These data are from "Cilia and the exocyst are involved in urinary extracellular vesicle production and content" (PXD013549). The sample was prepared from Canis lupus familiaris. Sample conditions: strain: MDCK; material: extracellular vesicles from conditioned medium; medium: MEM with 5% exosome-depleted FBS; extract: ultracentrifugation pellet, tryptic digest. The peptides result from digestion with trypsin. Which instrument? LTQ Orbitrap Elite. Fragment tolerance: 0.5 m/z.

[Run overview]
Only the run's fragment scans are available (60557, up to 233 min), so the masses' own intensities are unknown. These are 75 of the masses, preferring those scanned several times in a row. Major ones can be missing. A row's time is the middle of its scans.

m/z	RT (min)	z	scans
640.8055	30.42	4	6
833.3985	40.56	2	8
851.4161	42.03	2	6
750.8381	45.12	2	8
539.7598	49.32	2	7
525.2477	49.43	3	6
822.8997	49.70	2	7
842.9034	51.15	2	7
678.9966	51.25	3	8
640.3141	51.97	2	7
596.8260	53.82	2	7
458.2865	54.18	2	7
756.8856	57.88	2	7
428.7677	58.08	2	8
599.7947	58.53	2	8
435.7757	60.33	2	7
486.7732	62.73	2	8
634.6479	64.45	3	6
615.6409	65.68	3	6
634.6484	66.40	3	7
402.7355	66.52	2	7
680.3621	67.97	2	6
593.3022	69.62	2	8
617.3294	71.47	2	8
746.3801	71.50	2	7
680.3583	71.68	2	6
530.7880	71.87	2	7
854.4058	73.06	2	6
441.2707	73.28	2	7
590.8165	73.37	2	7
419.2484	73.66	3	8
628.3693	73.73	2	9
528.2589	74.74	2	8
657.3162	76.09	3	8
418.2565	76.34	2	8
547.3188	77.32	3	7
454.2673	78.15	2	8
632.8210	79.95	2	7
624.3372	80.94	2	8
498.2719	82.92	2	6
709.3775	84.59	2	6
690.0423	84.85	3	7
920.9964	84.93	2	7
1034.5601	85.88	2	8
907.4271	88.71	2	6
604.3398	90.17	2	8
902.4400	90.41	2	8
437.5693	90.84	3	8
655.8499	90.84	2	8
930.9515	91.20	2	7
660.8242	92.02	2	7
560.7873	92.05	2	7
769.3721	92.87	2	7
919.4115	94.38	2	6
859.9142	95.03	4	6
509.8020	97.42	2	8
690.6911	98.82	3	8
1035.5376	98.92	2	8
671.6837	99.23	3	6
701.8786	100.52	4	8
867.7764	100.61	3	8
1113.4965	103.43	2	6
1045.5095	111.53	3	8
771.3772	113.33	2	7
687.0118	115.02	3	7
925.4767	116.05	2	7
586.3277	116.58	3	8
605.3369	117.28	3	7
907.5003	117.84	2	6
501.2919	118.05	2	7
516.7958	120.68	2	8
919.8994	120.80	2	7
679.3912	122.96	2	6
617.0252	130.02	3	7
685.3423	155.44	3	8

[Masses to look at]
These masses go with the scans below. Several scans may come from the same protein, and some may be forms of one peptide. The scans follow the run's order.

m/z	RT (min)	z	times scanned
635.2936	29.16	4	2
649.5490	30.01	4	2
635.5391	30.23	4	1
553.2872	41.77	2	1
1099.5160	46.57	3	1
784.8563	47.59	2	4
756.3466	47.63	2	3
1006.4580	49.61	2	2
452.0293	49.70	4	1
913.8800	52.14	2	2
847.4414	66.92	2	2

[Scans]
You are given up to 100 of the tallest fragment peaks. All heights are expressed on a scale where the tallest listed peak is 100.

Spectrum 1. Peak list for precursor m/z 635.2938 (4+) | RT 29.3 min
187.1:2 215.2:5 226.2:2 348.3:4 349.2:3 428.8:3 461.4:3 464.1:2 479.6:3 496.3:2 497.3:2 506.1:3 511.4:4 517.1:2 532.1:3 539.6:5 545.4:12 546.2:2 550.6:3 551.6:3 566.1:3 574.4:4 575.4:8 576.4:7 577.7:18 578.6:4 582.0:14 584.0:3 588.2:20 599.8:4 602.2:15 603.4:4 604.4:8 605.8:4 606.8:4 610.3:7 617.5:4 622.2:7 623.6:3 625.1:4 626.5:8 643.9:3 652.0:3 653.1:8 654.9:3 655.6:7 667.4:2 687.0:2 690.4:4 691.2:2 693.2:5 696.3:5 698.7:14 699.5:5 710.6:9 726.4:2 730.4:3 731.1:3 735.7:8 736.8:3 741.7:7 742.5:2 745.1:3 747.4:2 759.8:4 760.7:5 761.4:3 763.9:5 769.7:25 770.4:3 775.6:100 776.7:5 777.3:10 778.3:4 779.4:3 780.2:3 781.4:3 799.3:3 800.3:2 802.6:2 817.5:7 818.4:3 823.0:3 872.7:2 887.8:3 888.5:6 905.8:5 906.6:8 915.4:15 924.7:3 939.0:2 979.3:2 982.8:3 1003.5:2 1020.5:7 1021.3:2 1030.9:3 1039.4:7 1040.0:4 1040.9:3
Suggested sequence: DVTEHKPSASNHSQDQSDNLSNK (prob. 0.99)
Protein: CEA cell adhesion molecule 1 (CEACAM1, A0A8C0SSJ9)
Interpreted peaks: y(3) +SNK at 348.3 | y(4) +L at 461.4 | y(5) +N at 575.4 | y(6) +D at 690.4 | y(7) +S at 777.3 | y(9) +DQ at 1020.5 | y(19)^3+ at 698.7 | y(21)^3+ +TE at 775.6 | b(2) +DV at 215.2 | b(6) at 710.6 | b(15)^3+ at 545.4 | b(16)^3+ +Q at 588.2 | y(6) M+1 at 691.2 | y(7) M+1 at 778.3 | y(9) M+1 at 1021.3

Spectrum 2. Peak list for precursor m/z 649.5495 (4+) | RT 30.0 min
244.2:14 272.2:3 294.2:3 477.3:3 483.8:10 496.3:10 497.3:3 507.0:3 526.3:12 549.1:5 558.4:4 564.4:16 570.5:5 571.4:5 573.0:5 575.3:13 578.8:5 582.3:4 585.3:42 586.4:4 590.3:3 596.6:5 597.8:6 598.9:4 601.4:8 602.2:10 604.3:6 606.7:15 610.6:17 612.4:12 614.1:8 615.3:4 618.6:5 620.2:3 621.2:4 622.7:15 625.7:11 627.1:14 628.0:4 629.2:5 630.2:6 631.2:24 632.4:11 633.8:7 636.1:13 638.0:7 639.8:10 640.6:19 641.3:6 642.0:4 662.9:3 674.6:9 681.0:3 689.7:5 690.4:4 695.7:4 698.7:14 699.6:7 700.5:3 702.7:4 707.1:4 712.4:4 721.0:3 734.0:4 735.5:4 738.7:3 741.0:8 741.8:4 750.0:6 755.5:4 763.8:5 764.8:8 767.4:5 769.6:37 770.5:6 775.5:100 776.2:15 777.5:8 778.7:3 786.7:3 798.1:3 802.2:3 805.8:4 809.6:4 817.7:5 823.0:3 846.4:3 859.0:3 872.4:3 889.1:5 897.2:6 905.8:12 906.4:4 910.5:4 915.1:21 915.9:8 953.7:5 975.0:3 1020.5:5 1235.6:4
Suggested sequence: (+57.02)-DVTEHKPSASNHSQDQSDNLSNK (prob. 0.35); alternatively DVTEHK(+57.02)PSASNHSQDQSDNLSNK (prob. 0.20); alternatively D(+57.02)VTEHKPSASNHSQDQSDNLSNK (prob. 0.05); alternatively DVTEH(+57.02)KPSASNHSQDQSDNLSNK (prob. 0.05)
Protein: CEA cell adhesion molecule 1 (CEACAM1, A0A8C0SSJ9), if the peptide is right
Interpreted peaks, assuming the first: y(5) at 575.3 | y(9) at 1020.5 | y(11) +SQ at 1235.6 | y(13)^3+ +NH at 496.3 | y(15)^2+ +AS at 823.0 | y(17)^2+ +PS at 915.1 | y(17)^3+ at 610.6 | y(19)^3+ +HK at 698.7 | y(21)^3+ +TE at 775.5 | b(2) +(+57.02)-DV at 272.2 | b(6) at 767.4 | b(11)^2+ at 612.4 | b(14)^3+ +HSQ at 526.3 | b(15)^3+ +D at 564.4 | b(17)^3+ +QS at 636.1 | b(18)^3+ +D at 674.6 | y(21)-H2O^3+ at 769.6 | a(2) or y(2)-NH3 at 244.2

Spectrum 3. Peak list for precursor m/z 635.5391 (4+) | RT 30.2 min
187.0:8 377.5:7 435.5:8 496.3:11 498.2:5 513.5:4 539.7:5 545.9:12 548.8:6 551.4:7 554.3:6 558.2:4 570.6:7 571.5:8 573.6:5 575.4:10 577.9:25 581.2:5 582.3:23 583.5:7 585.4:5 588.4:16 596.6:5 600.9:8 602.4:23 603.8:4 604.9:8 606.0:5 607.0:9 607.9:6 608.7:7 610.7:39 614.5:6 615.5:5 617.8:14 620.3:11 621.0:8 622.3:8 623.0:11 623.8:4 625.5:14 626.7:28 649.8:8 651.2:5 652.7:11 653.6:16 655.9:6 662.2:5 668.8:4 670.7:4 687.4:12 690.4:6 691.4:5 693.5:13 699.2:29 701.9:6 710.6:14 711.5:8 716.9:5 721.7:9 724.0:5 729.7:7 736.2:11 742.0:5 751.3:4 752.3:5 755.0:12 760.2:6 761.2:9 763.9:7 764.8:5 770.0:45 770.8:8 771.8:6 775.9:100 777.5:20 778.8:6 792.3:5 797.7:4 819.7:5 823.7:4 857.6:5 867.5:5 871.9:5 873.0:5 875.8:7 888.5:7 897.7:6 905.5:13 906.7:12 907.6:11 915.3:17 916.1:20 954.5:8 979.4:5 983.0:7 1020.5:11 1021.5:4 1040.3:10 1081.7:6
Against scan 1, the neutral mass is about 0.98 Da heavier. Shared peaks include that scan's b(6), b(15)^3+, y(5), y(6), y(7), y(9), y(19)^3+ and y(21)^3+.
Suggested sequence: DVTEHKPSASN(+0.98)HSQDQSDNLSNK (prob. 0.75); alternatively DVTEHKPSASNHSQ(+0.98)DQSDNLSNK (prob. 0.10); alternatively DVTEHKPSASNHSQDQ(+0.98)SDNLSNK (prob. 0.05)
Protein: CEA cell adhesion molecule 1 (CEACAM1, A0A8C0SSJ9)
Interpreted peaks, assuming the first: y(5) at 575.4 | y(6) +D at 690.4 | y(7) +S at 777.5 | y(8) +Q at 905.5 | y(9) +D at 1020.5 | y(17)^2+ at 915.3 | y(17)^3+ at 610.7 | y(19)^3+ +HK at 699.2 | y(21)^3+ +TE at 775.9 | b(5) at 582.3 | b(6) +K at 710.6 | b(12)^2+ at 652.7 | b(15)^3+ +SQD at 545.9 | b(19)^2+ at 1040.3 | y(21)-H2O^3+ at 770.0 | b(5) M+1 at 583.5 | b(6) M+1 at 711.5 | y(9) M+1 at 1021.5

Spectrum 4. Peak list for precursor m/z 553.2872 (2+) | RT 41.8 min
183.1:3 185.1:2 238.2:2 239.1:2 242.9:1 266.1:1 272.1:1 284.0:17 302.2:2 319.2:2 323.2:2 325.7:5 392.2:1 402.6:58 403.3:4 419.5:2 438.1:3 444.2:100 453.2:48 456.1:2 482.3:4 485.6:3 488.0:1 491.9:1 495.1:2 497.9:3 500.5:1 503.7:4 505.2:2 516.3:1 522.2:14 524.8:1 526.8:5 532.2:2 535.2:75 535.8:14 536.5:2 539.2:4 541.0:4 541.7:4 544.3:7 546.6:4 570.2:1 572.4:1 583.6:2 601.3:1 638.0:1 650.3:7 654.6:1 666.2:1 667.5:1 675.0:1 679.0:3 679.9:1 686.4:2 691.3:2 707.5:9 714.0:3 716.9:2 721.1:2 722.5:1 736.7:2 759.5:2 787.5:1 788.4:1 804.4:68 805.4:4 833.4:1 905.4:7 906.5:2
Suggested sequence: VTTPGPAYSGR (prob. 0.99)
Protein: CEA cell adhesion molecule 1 (CEACAM1, A0A8C0SSJ9)
Interpreted peaks: y(4) at 482.3 | y(6) +PA at 650.3 | y(6)^2+ at 325.7 | y(7) +G at 707.5 | y(8) +P at 804.4 | y(8)^2+ at 402.6 | y(9) +T at 905.4 | y(9)^2+ at 453.2 | y(10)^2+ +T at 503.7 | y(9)-H2O^2+ at 444.2 | b(2)-H2O at 183.1 | b(3)-H2O at 284.0 | b(5)-H2O at 438.1 | b(6)-H2O at 535.2 | prec-H2O^2+ at 544.3 | y(8) M+1 at 805.4 | y(9) M+1 at 906.5

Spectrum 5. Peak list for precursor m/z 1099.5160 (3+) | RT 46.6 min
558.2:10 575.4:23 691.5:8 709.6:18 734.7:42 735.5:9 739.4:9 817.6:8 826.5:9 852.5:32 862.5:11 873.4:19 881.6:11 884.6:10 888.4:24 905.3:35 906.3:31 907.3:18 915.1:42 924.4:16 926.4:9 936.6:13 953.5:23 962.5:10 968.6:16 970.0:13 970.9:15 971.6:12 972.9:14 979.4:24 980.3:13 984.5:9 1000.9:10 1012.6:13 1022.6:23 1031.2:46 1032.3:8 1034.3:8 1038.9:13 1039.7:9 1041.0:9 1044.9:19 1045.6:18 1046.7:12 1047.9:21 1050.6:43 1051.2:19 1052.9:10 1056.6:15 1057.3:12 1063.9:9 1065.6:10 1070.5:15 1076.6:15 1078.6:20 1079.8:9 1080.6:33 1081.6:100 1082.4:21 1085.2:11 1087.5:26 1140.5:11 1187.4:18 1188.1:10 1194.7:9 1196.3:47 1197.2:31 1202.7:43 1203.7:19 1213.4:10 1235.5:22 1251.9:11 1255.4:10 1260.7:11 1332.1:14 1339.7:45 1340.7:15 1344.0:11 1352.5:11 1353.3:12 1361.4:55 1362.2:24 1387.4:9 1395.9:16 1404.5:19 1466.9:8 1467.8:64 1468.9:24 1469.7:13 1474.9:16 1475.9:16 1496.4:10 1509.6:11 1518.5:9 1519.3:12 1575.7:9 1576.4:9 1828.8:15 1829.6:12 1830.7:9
Suggested sequence: TGGASDLRDVTEHKPSASNHSQDQSDNLSNK with an M+1 precursor (prob. 0.65); alternatively TGGASDLRDVTEHKPSASN(+0.98)HSQDQSDNLSNK (prob. 0.10)
Protein: CEA cell adhesion molecule 1 (CEACAM1, A0A8C0SSJ9), if the peptide is right
Interpreted peaks, assuming the first: y(5) at 575.4 | y(11) at 1235.5 | y(17) at 1828.8 | y(17)^2+ at 915.1 | y(18)^2+ +K at 979.4 | y(25)^2+ at 1404.5 | b(12) at 1202.7 | b(13) +H at 1339.7 | b(14) +K at 1467.8 | b(14)^2+ at 734.7 | b(16)^2+ +PS at 826.5 | b(19)^2+ +ASN at 962.5 | b(20)^2+ +H at 1031.2 | b(23)^2+ +SQD at 1196.3 | b(26)^2+ +QSD at 1361.4 | b(28)^2+ +NL at 1474.9 | b(29)^2+ +S at 1518.5 | b(30)^3+ +N at 1050.6 | b(11)-NH3 at 1056.6 | b(16)-H2O^2+ at 817.6 | a(11) at 1045.6 | b(18)^2+ or y(8) at 905.3 | b(21)-H2O^2+ or y(30)^3+ at 1065.6 | b(12) M+1 at 1203.7 | b(13) M+1 at 1340.7 | b(14) M+1 at 1468.9 | y(17) M+1 at 1829.6

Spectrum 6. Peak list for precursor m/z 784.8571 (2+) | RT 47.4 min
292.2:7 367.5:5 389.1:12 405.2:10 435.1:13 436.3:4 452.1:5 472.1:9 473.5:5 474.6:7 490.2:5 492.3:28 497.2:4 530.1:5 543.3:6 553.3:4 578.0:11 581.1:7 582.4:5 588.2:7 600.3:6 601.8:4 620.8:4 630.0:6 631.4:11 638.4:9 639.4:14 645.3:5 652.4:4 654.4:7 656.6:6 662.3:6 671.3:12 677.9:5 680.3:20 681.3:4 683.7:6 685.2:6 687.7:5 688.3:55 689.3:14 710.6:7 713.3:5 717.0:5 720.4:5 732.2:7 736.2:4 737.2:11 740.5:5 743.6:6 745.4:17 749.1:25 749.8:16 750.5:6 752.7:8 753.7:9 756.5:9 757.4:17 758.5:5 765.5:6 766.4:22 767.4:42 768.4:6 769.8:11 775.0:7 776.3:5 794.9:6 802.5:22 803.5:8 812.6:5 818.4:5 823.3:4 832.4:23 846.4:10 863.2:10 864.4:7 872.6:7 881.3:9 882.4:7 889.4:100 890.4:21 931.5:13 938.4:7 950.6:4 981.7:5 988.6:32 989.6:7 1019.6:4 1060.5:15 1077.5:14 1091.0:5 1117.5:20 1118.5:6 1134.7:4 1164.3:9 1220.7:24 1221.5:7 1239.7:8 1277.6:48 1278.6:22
Suggested sequence: no peptide assigned

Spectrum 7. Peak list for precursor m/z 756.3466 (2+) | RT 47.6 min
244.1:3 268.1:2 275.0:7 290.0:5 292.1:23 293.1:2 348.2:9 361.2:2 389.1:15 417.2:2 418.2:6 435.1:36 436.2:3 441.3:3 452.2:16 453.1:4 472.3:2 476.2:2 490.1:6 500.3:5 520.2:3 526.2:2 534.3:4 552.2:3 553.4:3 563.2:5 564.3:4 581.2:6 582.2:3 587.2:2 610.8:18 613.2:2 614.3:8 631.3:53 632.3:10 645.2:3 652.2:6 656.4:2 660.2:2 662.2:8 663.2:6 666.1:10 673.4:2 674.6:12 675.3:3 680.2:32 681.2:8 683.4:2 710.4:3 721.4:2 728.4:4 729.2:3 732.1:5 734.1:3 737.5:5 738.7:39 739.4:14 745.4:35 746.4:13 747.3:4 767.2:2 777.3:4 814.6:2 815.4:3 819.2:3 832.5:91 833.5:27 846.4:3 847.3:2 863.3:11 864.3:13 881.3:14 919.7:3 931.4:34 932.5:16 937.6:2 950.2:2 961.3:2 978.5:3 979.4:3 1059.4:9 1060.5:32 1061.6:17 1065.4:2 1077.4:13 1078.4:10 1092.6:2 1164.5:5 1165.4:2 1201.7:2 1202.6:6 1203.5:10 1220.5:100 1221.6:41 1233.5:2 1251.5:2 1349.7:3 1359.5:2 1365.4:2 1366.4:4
Suggested sequence: YQC(+57.02)EVSNPVSSNK (prob. 0.99)
Protein: CEA cell adhesion molecule 1 (CEACAM1, A0A8C0SSJ9)
Interpreted peaks: y(3) +SNK at 348.2 | y(4) +S at 435.1 | y(5) +V at 534.3 | y(6) +P at 631.3 | y(7) +N at 745.4 | y(8) +S at 832.5 | y(9) +V at 931.4 | y(10) +E at 1060.5 | y(11) +C(+57.02) at 1220.5 | y(11)^2+ at 610.8 | y(12)^2+ +Q at 674.6 | b(2) +YQ at 292.1 | b(3) +C(+57.02) at 452.2 | b(4) +E at 581.2 | b(5) +V at 680.2 | b(7) +SN at 881.3 | b(8) +P at 978.5 | b(9) +V at 1077.4 | b(10) +S at 1164.5 | b(11) +S at 1251.5 | y(2)-NH3 at 244.1 | y(4)-H2O at 417.2 | y(4)-NH3 at 418.2 | y(6)-H2O at 613.2 | y(6)-NH3 at 614.3 | y(7)-NH3 at 728.4 | y(8)-NH3 at 815.4 | y(11)-H2O at 1202.6 | y(11)-NH3 at 1203.5 | b(2)-NH3 at 275.0 | b(4)-H2O at 563.2 | b(5)-H2O at 662.2 | b(7)-H2O at 863.3 | b(7)-NH3 at 864.3 | b(8)-NH3 at 961.3 | b(9)-H2O at 1059.4 | b(11)-H2O at 1233.5 | a(5) at 652.2 | y(4) M+1 at 436.2 | b(3) M+1 at 453.1 | b(4) M+1 at 582.2 | y(6) M+1 at 632.3 | b(5) M+1 at 681.2 | y(7) M+1 at 746.4 | y(8) M+1 at 833.5 | y(9) M+1 at 932.5 | y(10) M+1 at 1061.6 | b(9) M+1 at 1078.4 | b(10) M+1 at 1165.4 | y(11) M+1 at 1221.6

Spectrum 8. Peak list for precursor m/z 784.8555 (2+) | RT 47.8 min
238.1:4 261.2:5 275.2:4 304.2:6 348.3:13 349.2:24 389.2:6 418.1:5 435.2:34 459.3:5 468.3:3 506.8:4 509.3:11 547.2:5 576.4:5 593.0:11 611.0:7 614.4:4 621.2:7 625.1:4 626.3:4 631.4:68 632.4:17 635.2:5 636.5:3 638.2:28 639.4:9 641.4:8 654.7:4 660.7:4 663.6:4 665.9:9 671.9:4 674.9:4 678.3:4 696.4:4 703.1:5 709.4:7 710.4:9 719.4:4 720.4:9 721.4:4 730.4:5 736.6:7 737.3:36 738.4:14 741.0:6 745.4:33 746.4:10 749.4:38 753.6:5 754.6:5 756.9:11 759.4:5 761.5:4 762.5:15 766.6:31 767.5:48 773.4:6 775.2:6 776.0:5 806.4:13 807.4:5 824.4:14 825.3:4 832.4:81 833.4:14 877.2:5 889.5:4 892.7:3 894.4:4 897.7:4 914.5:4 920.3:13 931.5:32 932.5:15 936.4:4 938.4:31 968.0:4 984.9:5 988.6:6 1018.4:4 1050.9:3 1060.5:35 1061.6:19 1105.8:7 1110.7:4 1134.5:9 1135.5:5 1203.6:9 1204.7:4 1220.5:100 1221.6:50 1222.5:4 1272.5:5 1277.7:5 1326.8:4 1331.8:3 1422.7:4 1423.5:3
Compared with scan 7, this peptide measures about 57.02 Da heavier. The peaks in common include scan 7's y(4), y(6), y(7), y(8), y(9), y(10), y(11) and y(12)^2+. Moved by the same mass: scan 7's b(2) to 349.2, b(3) to 509.3, b(4) to 638.2, b(5) to 737.3, b(7) to 938.4.
Suggested sequence: (+57.02)-YQC(+57.02)EVSNPVSSNK (prob. 0.75)
Protein: CEA cell adhesion molecule 1 (CEACAM1, A0A8C0SSJ9), if the peptide is right
Interpreted peaks: y(2) +NK at 261.2 | y(3) +S at 348.3 | y(4) +S at 435.2 | y(6) +PV at 631.4 | y(7) +N at 745.4 | y(8) +S at 832.4 | y(9) +V at 931.5 | y(10) +E at 1060.5 | y(11) +C(+57.02) at 1220.5 | y(12)^2+ +Q at 674.9 | b(2) +(+57.02)-YQ at 349.2 | b(3) +C(+57.02) at 509.3 | b(4) +E at 638.2 | b(5) +V at 737.3 | b(6) +S at 824.4 | b(7) +N at 938.4 | b(9) +PV at 1134.5 | b(12) +SSN at 1422.7 | y(6)-NH3 at 614.4 | y(9)-NH3 at 914.5 | y(12)-H2O^2+ at 665.9 | b(4)-NH3 at 621.2 | b(5)-H2O at 719.4 | b(5)-NH3 at 720.4 | b(6)-H2O at 806.4 | b(7)-H2O at 920.3 | b(8)-NH3 at 1018.4 | y(11)-NH3 or b(10)-H2O at 1203.6 | y(6) M+1 at 632.4 | b(4) M+1 at 639.4 | b(5)-NH3 M+1 at 721.4 | b(5) M+1 at 738.4 | y(7) M+1 at 746.4 | b(6) M+1 at 825.3 | y(8) M+1 at 833.4 | y(9) M+1 at 932.5 | y(10) M+1 at 1061.6 | b(9) M+1 at 1135.5

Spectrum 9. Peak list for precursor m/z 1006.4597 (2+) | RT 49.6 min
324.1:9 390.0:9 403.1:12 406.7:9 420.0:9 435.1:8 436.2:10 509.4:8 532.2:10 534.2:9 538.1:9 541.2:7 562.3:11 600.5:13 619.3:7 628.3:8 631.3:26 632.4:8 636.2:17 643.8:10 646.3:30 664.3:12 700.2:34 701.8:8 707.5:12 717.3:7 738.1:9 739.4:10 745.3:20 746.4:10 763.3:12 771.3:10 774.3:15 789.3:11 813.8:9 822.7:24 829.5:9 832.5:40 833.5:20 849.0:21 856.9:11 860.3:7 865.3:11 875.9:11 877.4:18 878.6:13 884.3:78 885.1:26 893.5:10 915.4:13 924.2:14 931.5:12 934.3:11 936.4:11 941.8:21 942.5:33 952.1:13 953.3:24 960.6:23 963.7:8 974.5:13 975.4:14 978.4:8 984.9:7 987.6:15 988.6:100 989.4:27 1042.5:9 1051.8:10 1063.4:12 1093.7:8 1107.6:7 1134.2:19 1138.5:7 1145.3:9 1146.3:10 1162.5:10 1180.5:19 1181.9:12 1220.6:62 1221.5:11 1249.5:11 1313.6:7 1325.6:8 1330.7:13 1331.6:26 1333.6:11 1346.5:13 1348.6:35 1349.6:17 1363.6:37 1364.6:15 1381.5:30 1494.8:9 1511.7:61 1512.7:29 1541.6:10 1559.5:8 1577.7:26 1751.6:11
Compared with scan 7, the neutral mass is about 500.23 Da heavier. The peaks in common include scan 7's y(4), y(5), y(6), y(7), y(8), y(9) and y(11). Moved by the same mass: scan 7's b(5) to 1180.5 (b(10) here), b(7) to 1381.5 (b(12) here), b(9) to 1577.7 (b(14) here).
Suggested sequence: EDAGKYQC(+57.02)EVSNPVSSNK (prob. 0.99)
Protein: CEA cell adhesion molecule 1 (CEACAM1, A0A8C0SSJ9)
Interpreted peaks: y(4) at 435.1 | y(5) +V at 534.2 | y(6) +P at 631.3 | y(7) +N at 745.3 | y(8) +S at 832.5 | y(9) +V at 931.5 | y(11) +C(+57.02)E at 1220.6 | y(12) +Q at 1348.6 | y(13) +Y at 1511.7 | y(15)^2+ +GK at 849.0 | y(16)^2+ +A at 884.3 | b(6) at 664.3 | b(9)^2+ +QC(+57.02)E at 541.2 | b(10) +V at 1180.5 | b(12) +SN at 1381.5 | b(14) +PV at 1577.7 | y(10)-H2O at 1042.5 | y(12)-H2O at 1330.7 | y(12)-NH3 at 1331.6 | b(6)-H2O at 646.3 | b(7)-H2O at 774.3 | b(8)-H2O at 934.3 | b(9)-H2O at 1063.4 | b(10)-H2O at 1162.5 | b(11)-H2O at 1249.5 | b(12)-H2O at 1363.6 | a(6) at 636.2 | y(6) M+1 at 632.4 | y(7) M+1 at 746.4 | y(8) M+1 at 833.5 | y(11) M+1 at 1221.5 | y(12) M+1 at 1349.6 | y(13) M+1 at 1512.7

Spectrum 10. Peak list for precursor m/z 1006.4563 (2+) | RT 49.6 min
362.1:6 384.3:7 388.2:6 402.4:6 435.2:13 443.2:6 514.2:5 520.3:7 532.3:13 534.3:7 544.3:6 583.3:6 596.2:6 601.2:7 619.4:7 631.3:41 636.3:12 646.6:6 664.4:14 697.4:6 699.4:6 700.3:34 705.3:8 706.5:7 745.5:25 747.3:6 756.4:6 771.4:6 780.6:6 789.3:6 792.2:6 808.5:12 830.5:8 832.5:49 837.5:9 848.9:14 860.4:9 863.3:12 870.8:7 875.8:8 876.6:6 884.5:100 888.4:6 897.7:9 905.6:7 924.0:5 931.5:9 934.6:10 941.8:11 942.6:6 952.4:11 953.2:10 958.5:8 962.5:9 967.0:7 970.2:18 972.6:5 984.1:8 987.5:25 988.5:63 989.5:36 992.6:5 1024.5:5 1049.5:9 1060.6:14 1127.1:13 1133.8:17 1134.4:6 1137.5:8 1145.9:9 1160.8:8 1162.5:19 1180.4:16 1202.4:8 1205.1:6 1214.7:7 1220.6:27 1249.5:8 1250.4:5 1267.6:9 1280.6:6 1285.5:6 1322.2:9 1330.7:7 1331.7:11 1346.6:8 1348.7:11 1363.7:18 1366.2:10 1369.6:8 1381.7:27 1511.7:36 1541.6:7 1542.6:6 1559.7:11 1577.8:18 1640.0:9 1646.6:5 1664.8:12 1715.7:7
The same precursor as scan 9 and at about the same time. Recurring here: that scan's y(6), y(7), y(8), y(9), y(11), y(12), y(13) and y(16)^2+.
Suggested sequence: EDAGKYQC(+57.02)EVSNPVSSNK (prob. 0.99)
Protein: CEA cell adhesion molecule 1 (CEACAM1, A0A8C0SSJ9)
Interpreted peaks: y(4) at 435.2 | y(5) +V at 534.3 | y(6) +P at 631.3 | y(7) +N at 745.5 | y(8) +S at 832.5 | y(9) +V at 931.5 | y(10) +E at 1060.6 | y(11) +C(+57.02) at 1220.6 | y(12) +Q at 1348.7 | y(13) +Y at 1511.7 | y(13)^2+ at 756.4 | y(14) +K at 1640.0 | y(16)^2+ +AG at 884.5 | b(6) at 664.4 | b(7) +Q at 792.2 | b(8) +C(+57.02) at 952.4 | b(10) +EV at 1180.4 | b(11) +S at 1267.6 | b(12) +N at 1381.7 | b(14) +PV at 1577.8 | b(15) +S at 1664.8 | y(12)-H2O at 1330.7 | y(12)-NH3 at 1331.7 | b(8)-H2O at 934.6 | b(10)-H2O at 1162.5 | b(11)-H2O at 1249.5 | b(12)-H2O at 1363.7 | b(14)-H2O at 1559.7 | a(6) at 636.3

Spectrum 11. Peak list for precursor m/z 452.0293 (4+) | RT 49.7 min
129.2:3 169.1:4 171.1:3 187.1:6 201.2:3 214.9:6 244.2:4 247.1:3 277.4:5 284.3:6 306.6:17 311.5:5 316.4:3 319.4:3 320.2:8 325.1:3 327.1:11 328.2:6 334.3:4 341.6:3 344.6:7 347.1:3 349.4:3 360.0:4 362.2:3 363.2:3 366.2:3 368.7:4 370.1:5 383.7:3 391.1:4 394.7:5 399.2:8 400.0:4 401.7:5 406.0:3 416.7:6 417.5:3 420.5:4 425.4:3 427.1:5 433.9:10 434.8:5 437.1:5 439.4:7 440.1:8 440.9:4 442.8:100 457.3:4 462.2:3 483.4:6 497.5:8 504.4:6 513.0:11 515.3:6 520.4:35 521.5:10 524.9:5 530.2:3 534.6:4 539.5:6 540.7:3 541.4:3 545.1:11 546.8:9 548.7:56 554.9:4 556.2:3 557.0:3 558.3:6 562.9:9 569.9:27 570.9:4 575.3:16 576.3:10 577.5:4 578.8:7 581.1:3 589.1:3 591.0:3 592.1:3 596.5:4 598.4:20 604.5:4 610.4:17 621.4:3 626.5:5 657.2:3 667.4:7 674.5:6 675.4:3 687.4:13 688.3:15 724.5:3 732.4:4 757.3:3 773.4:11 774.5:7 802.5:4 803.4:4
Suggested sequence: (+57.02)-ATKVPLVAEKPLKEPK (prob. 0.60); alternatively ATK(+57.02)VPLVAEKPLKEPK (prob. 0.25)
Protein: Glycine--tRNA ligase (GARS1, A0A8C0MSY5)
Interpreted peaks, assuming the first: y(2) +PK at 244.2 | y(9)^2+ at 520.4 | y(10)^2+ +V at 569.9 | b(4) at 457.3 | b(6) +PL at 667.4 | b(4)-NH3 at 440.1

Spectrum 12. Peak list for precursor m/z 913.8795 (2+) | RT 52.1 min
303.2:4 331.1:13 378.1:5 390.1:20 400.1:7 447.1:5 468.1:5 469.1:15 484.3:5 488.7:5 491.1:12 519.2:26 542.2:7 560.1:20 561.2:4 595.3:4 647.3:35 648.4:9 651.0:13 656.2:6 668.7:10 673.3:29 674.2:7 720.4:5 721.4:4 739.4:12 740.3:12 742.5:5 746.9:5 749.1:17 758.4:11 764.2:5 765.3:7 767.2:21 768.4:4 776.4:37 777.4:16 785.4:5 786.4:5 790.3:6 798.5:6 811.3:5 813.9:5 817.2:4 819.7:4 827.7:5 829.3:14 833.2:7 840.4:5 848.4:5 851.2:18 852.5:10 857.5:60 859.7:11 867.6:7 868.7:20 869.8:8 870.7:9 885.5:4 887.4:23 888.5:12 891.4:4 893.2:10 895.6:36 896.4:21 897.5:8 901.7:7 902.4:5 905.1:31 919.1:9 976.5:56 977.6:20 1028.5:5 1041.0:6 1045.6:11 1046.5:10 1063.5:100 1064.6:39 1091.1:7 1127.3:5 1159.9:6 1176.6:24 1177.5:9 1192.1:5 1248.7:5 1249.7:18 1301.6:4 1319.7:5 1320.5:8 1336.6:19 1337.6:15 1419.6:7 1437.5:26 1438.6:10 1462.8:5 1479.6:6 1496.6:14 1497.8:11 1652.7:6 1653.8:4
Suggested sequence: (+42.01)-AGC(+57.02)C(+57.02)C(+57.02)LSAEEKESQR (prob. 0.99)
Protein: Guanine nucleotide-binding protein subunit alpha (GNAQ, A0A8C0PUS3)
Interpreted peaks: y(3) +SQR at 390.1 | y(4) +E at 519.2 | y(5) +K at 647.3 | y(6) +E at 776.4 | y(8) +AE at 976.5 | y(8)^2+ at 488.7 | y(9) +S at 1063.5 | y(10) +L at 1176.6 | y(11) +C(+57.02) at 1336.6 | y(11)^2+ at 668.7 | y(12) +C(+57.02) at 1496.6 | y(12)^2+ at 749.1 | y(13)^2+ +C(+57.02) at 829.3 | y(14)^2+ +G at 857.5 | b(3) +(+42.01)-AGC(+57.02) at 331.1 | b(4) +C(+57.02) at 491.1 | b(5) +C(+57.02) at 651.0 | b(6) +L at 764.2 | b(7) +S at 851.2 | b(12) at 1437.5 | b(14) +SQ at 1652.7 | y(6)-H2O at 758.4 | y(7)-H2O at 887.4 | y(12)-NH3 at 1479.6 | b(7)-H2O at 833.2 | b(12)-H2O at 1419.6 | prec-H2O^2+ at 905.1 | y(5) M+1 at 648.4 | y(6) M+1 at 777.4 | y(7)-H2O M+1 at 888.5 | y(8) M+1 at 977.6 | y(9) M+1 at 1064.6 | y(10) M+1 at 1177.5 | y(11) M+1 at 1337.6 | b(12) M+1 at 1438.6 | b(14) M+1 at 1653.8

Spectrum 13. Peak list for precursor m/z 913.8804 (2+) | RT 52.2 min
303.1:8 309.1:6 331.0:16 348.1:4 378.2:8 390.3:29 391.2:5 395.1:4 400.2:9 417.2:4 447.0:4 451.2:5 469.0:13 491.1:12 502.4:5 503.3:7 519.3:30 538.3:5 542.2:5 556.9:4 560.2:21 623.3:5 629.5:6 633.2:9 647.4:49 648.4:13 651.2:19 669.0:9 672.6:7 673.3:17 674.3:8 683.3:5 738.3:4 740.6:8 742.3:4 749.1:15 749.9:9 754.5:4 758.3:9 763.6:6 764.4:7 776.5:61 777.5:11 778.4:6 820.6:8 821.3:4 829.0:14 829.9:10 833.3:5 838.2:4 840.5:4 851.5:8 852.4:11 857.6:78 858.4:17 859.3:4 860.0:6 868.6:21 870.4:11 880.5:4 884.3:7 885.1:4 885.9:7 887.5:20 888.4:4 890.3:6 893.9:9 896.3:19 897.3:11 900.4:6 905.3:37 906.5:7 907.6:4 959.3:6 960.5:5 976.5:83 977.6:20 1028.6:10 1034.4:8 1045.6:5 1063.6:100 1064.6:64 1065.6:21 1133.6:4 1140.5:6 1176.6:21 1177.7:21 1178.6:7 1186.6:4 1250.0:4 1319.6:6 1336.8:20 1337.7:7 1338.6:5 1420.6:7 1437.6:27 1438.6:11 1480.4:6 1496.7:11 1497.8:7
The same precursor as scan 12 and at about the same time. Recurring here: scan 12's y(9), y(10), y(11), y(11)^2+, y(12), y(12)^2+, y(13)^2+ and y(14)^2+.
Suggested sequence: (+42.01)-AGC(+57.02)C(+57.02)C(+57.02)LSAEEKESQR (prob. 0.99)
Protein: Guanine nucleotide-binding protein subunit alpha (GNAQ, A0A8C0PUS3)
Interpreted peaks: y(3) +SQR at 390.3 | y(4) +E at 519.3 | y(5) +K at 647.4 | y(6) +E at 776.5 | y(8) +AE at 976.5 | y(9) +S at 1063.6 | y(10) +L at 1176.6 | y(11) +C(+57.02) at 1336.8 | y(11)^2+ at 669.0 | y(12) +C(+57.02) at 1496.7 | y(12)^2+ at 749.1 | y(13)^2+ +C(+57.02) at 829.0 | y(14)^2+ +G at 857.6 | b(4) at 491.1 | b(5) +C(+57.02) at 651.2 | b(6) +L at 764.4 | b(7) +S at 851.5 | b(12) at 1437.6 | y(4)-NH3 at 502.4 | y(5)-H2O at 629.5 | y(7)-H2O at 887.5 | y(9)-H2O at 1045.6 | y(11)-NH3 at 1319.6 | b(5)-H2O at 633.2 | b(7)-H2O at 833.3 | b(12)-NH3 at 1420.6 | a(5) at 623.3 | y(3) M+1 at 391.2 | y(5) M+1 at 648.4 | y(6) M+1 at 777.5 | y(8) M+1 at 977.6 | y(9) M+1 at 1064.6 | y(11) M+1 at 1337.7 | b(12) M+1 at 1438.6 | y(12) M+1 at 1497.8

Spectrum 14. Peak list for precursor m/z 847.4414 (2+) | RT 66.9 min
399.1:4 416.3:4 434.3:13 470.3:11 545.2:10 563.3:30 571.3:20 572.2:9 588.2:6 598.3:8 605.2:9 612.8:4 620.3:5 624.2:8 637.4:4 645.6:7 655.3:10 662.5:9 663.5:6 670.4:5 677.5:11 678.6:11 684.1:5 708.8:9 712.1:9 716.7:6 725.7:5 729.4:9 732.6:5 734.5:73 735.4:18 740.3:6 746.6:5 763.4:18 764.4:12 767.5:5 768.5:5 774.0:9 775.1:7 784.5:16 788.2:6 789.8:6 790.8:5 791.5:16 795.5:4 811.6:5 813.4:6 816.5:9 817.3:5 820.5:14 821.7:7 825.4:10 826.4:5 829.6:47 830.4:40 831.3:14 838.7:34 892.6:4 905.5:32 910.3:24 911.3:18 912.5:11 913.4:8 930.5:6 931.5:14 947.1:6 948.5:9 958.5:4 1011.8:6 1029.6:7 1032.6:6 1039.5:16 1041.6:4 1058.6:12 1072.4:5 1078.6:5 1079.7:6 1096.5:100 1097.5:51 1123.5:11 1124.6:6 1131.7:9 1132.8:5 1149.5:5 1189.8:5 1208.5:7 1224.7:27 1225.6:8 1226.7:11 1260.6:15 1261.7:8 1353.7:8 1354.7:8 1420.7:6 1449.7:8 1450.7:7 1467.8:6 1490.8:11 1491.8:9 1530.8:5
Suggested sequence: LLNEKGEFTVETEGK (prob. 0.99)
Protein: Glycine--tRNA ligase (GARS1, A0A8C0MSY5)
Interpreted peaks: y(4) at 434.3 | y(5) +E at 563.3 | y(6) +V at 662.5 | y(7) +T at 763.4 | y(8) +F at 910.3 | y(9) +E at 1039.5 | y(10) +G at 1096.5 | y(11) +K at 1224.7 | y(12) +E at 1353.7 | y(12)^2+ at 677.5 | y(13) +N at 1467.8 | y(13)^2+ at 734.5 | b(4) at 470.3 | b(5) +K at 598.3 | b(6) +G at 655.3 | b(7) +E at 784.5 | b(8) +F at 931.5 | b(9) +T at 1032.6 | b(10) +V at 1131.7 | b(11) +E at 1260.6 | b(13) +TE at 1490.8 | y(4)-H2O at 416.3 | y(5)-H2O at 545.2 | y(8)-H2O at 892.6 | y(10)-H2O at 1078.6 | y(13)-H2O at 1449.7 | b(6)-H2O at 637.4 | b(7)-NH3 at 767.5 | b(14)-NH3 at 1530.8 | prec-H2O^2+ at 838.7 | y(8) M+1 at 911.3 | y(10) M+1 at 1097.5 | b(10) M+1 at 1132.8 | y(11) M+1 at 1225.6 | b(11) M+1 at 1261.7 | y(12) M+1 at 1354.7 | b(13) M+1 at 1491.8

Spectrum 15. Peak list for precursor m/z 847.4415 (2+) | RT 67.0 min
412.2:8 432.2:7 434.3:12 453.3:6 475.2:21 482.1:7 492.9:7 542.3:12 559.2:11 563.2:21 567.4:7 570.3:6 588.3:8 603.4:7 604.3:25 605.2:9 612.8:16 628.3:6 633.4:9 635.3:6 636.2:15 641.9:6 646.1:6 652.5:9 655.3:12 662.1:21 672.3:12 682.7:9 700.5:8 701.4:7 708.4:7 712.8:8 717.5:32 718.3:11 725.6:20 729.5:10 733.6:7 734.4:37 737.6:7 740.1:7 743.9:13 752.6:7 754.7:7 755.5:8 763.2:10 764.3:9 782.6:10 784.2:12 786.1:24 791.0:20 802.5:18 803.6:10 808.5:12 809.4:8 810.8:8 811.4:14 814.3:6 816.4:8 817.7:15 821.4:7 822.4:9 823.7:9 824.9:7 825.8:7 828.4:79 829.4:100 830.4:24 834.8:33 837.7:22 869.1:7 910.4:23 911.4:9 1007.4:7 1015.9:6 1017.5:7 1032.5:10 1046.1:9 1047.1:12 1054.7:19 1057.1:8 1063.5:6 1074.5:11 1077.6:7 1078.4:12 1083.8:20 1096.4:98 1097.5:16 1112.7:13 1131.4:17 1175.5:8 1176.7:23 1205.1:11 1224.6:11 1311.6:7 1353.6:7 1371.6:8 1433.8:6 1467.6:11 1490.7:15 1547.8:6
Same precursor as scan 14 and at about the same time. Shared peaks include that scan's y(6), y(7), y(8), y(10), y(11), y(12), y(13) and y(13)^2+.
Suggested sequence: LLNEKGEFTVETEGK (prob. 0.99)
Protein: Glycine--tRNA ligase (GARS1, A0A8C0MSY5)
Interpreted peaks: y(5) at 563.2 | y(6) +V at 662.1 | y(7) +T at 763.2 | y(8) +F at 910.4 | y(10) +GE at 1096.4 | y(11) +K at 1224.6 | y(11)^2+ at 612.8 | y(12) +E at 1353.6 | y(13) +N at 1467.6 | y(13)^2+ at 734.4 | y(14)^2+ +L at 791.0 | b(6) at 655.3 | b(7) +E at 784.2 | b(9) +FT at 1032.5 | b(10) +V at 1131.4 | b(13) +ETE at 1490.7 | b(14) +G at 1547.8 | y(10)-H2O at 1078.4 | a(5) at 570.3 | y(8) M+1 at 911.4 | y(10) M+1 at 1097.5

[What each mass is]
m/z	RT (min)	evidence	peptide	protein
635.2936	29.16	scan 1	DVTEHKPSASNHSQDQSDNLSNK	CEACAM1
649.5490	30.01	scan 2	(+57.02)-DVTEHKPSASNHSQDQSDNLSNK (only a guess)	CEACAM1, if the peptide is right
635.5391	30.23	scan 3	DVTEHKPSASN(+0.98)HSQDQSDNLSNK (site uncertain)	CEACAM1
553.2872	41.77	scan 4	VTTPGPAYSGR	CEACAM1
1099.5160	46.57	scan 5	TGGASDLRDVTEHKPSASNHSQDQSDNLSNK with an M+1 precursor (uncertain)	CEACAM1, if the peptide is right
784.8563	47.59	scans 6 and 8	(+57.02)-YQC(+57.02)EVSNPVSSNK (uncertain)	CEACAM1, if the peptide is right
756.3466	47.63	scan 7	YQC(+57.02)EVSNPVSSNK	CEACAM1
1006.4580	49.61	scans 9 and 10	EDAGKYQC(+57.02)EVSNPVSSNK	CEACAM1
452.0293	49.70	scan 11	(+57.02)-ATKVPLVAEKPLKEPK (site uncertain)	GARS1
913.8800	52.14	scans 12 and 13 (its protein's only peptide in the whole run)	(+42.01)-AGC(+57.02)C(+57.02)C(+57.02)LSAEEKESQR	GNAQ (rests on one peptide)
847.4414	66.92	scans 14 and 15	LLNEKGEFTVETEGK	GARS1

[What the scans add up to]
- Scans 1, 3, 4, 7, 9 and 10: 4 peptides of CEA cell adhesion molecule 1 (CEACAM1, A0A8C0SSJ9). These scans cover residues 88-98, 385-402 and 460-482 of its 521 residues. Scans 2, 5 and 8 may belong here too.
- Scans 11, 14 and 15: 2 peptides of Glycine--tRNA ligase (GARS1, A0A8C0MSY5). These scans cover residues 525-540 and 583-597 of its 797 residues.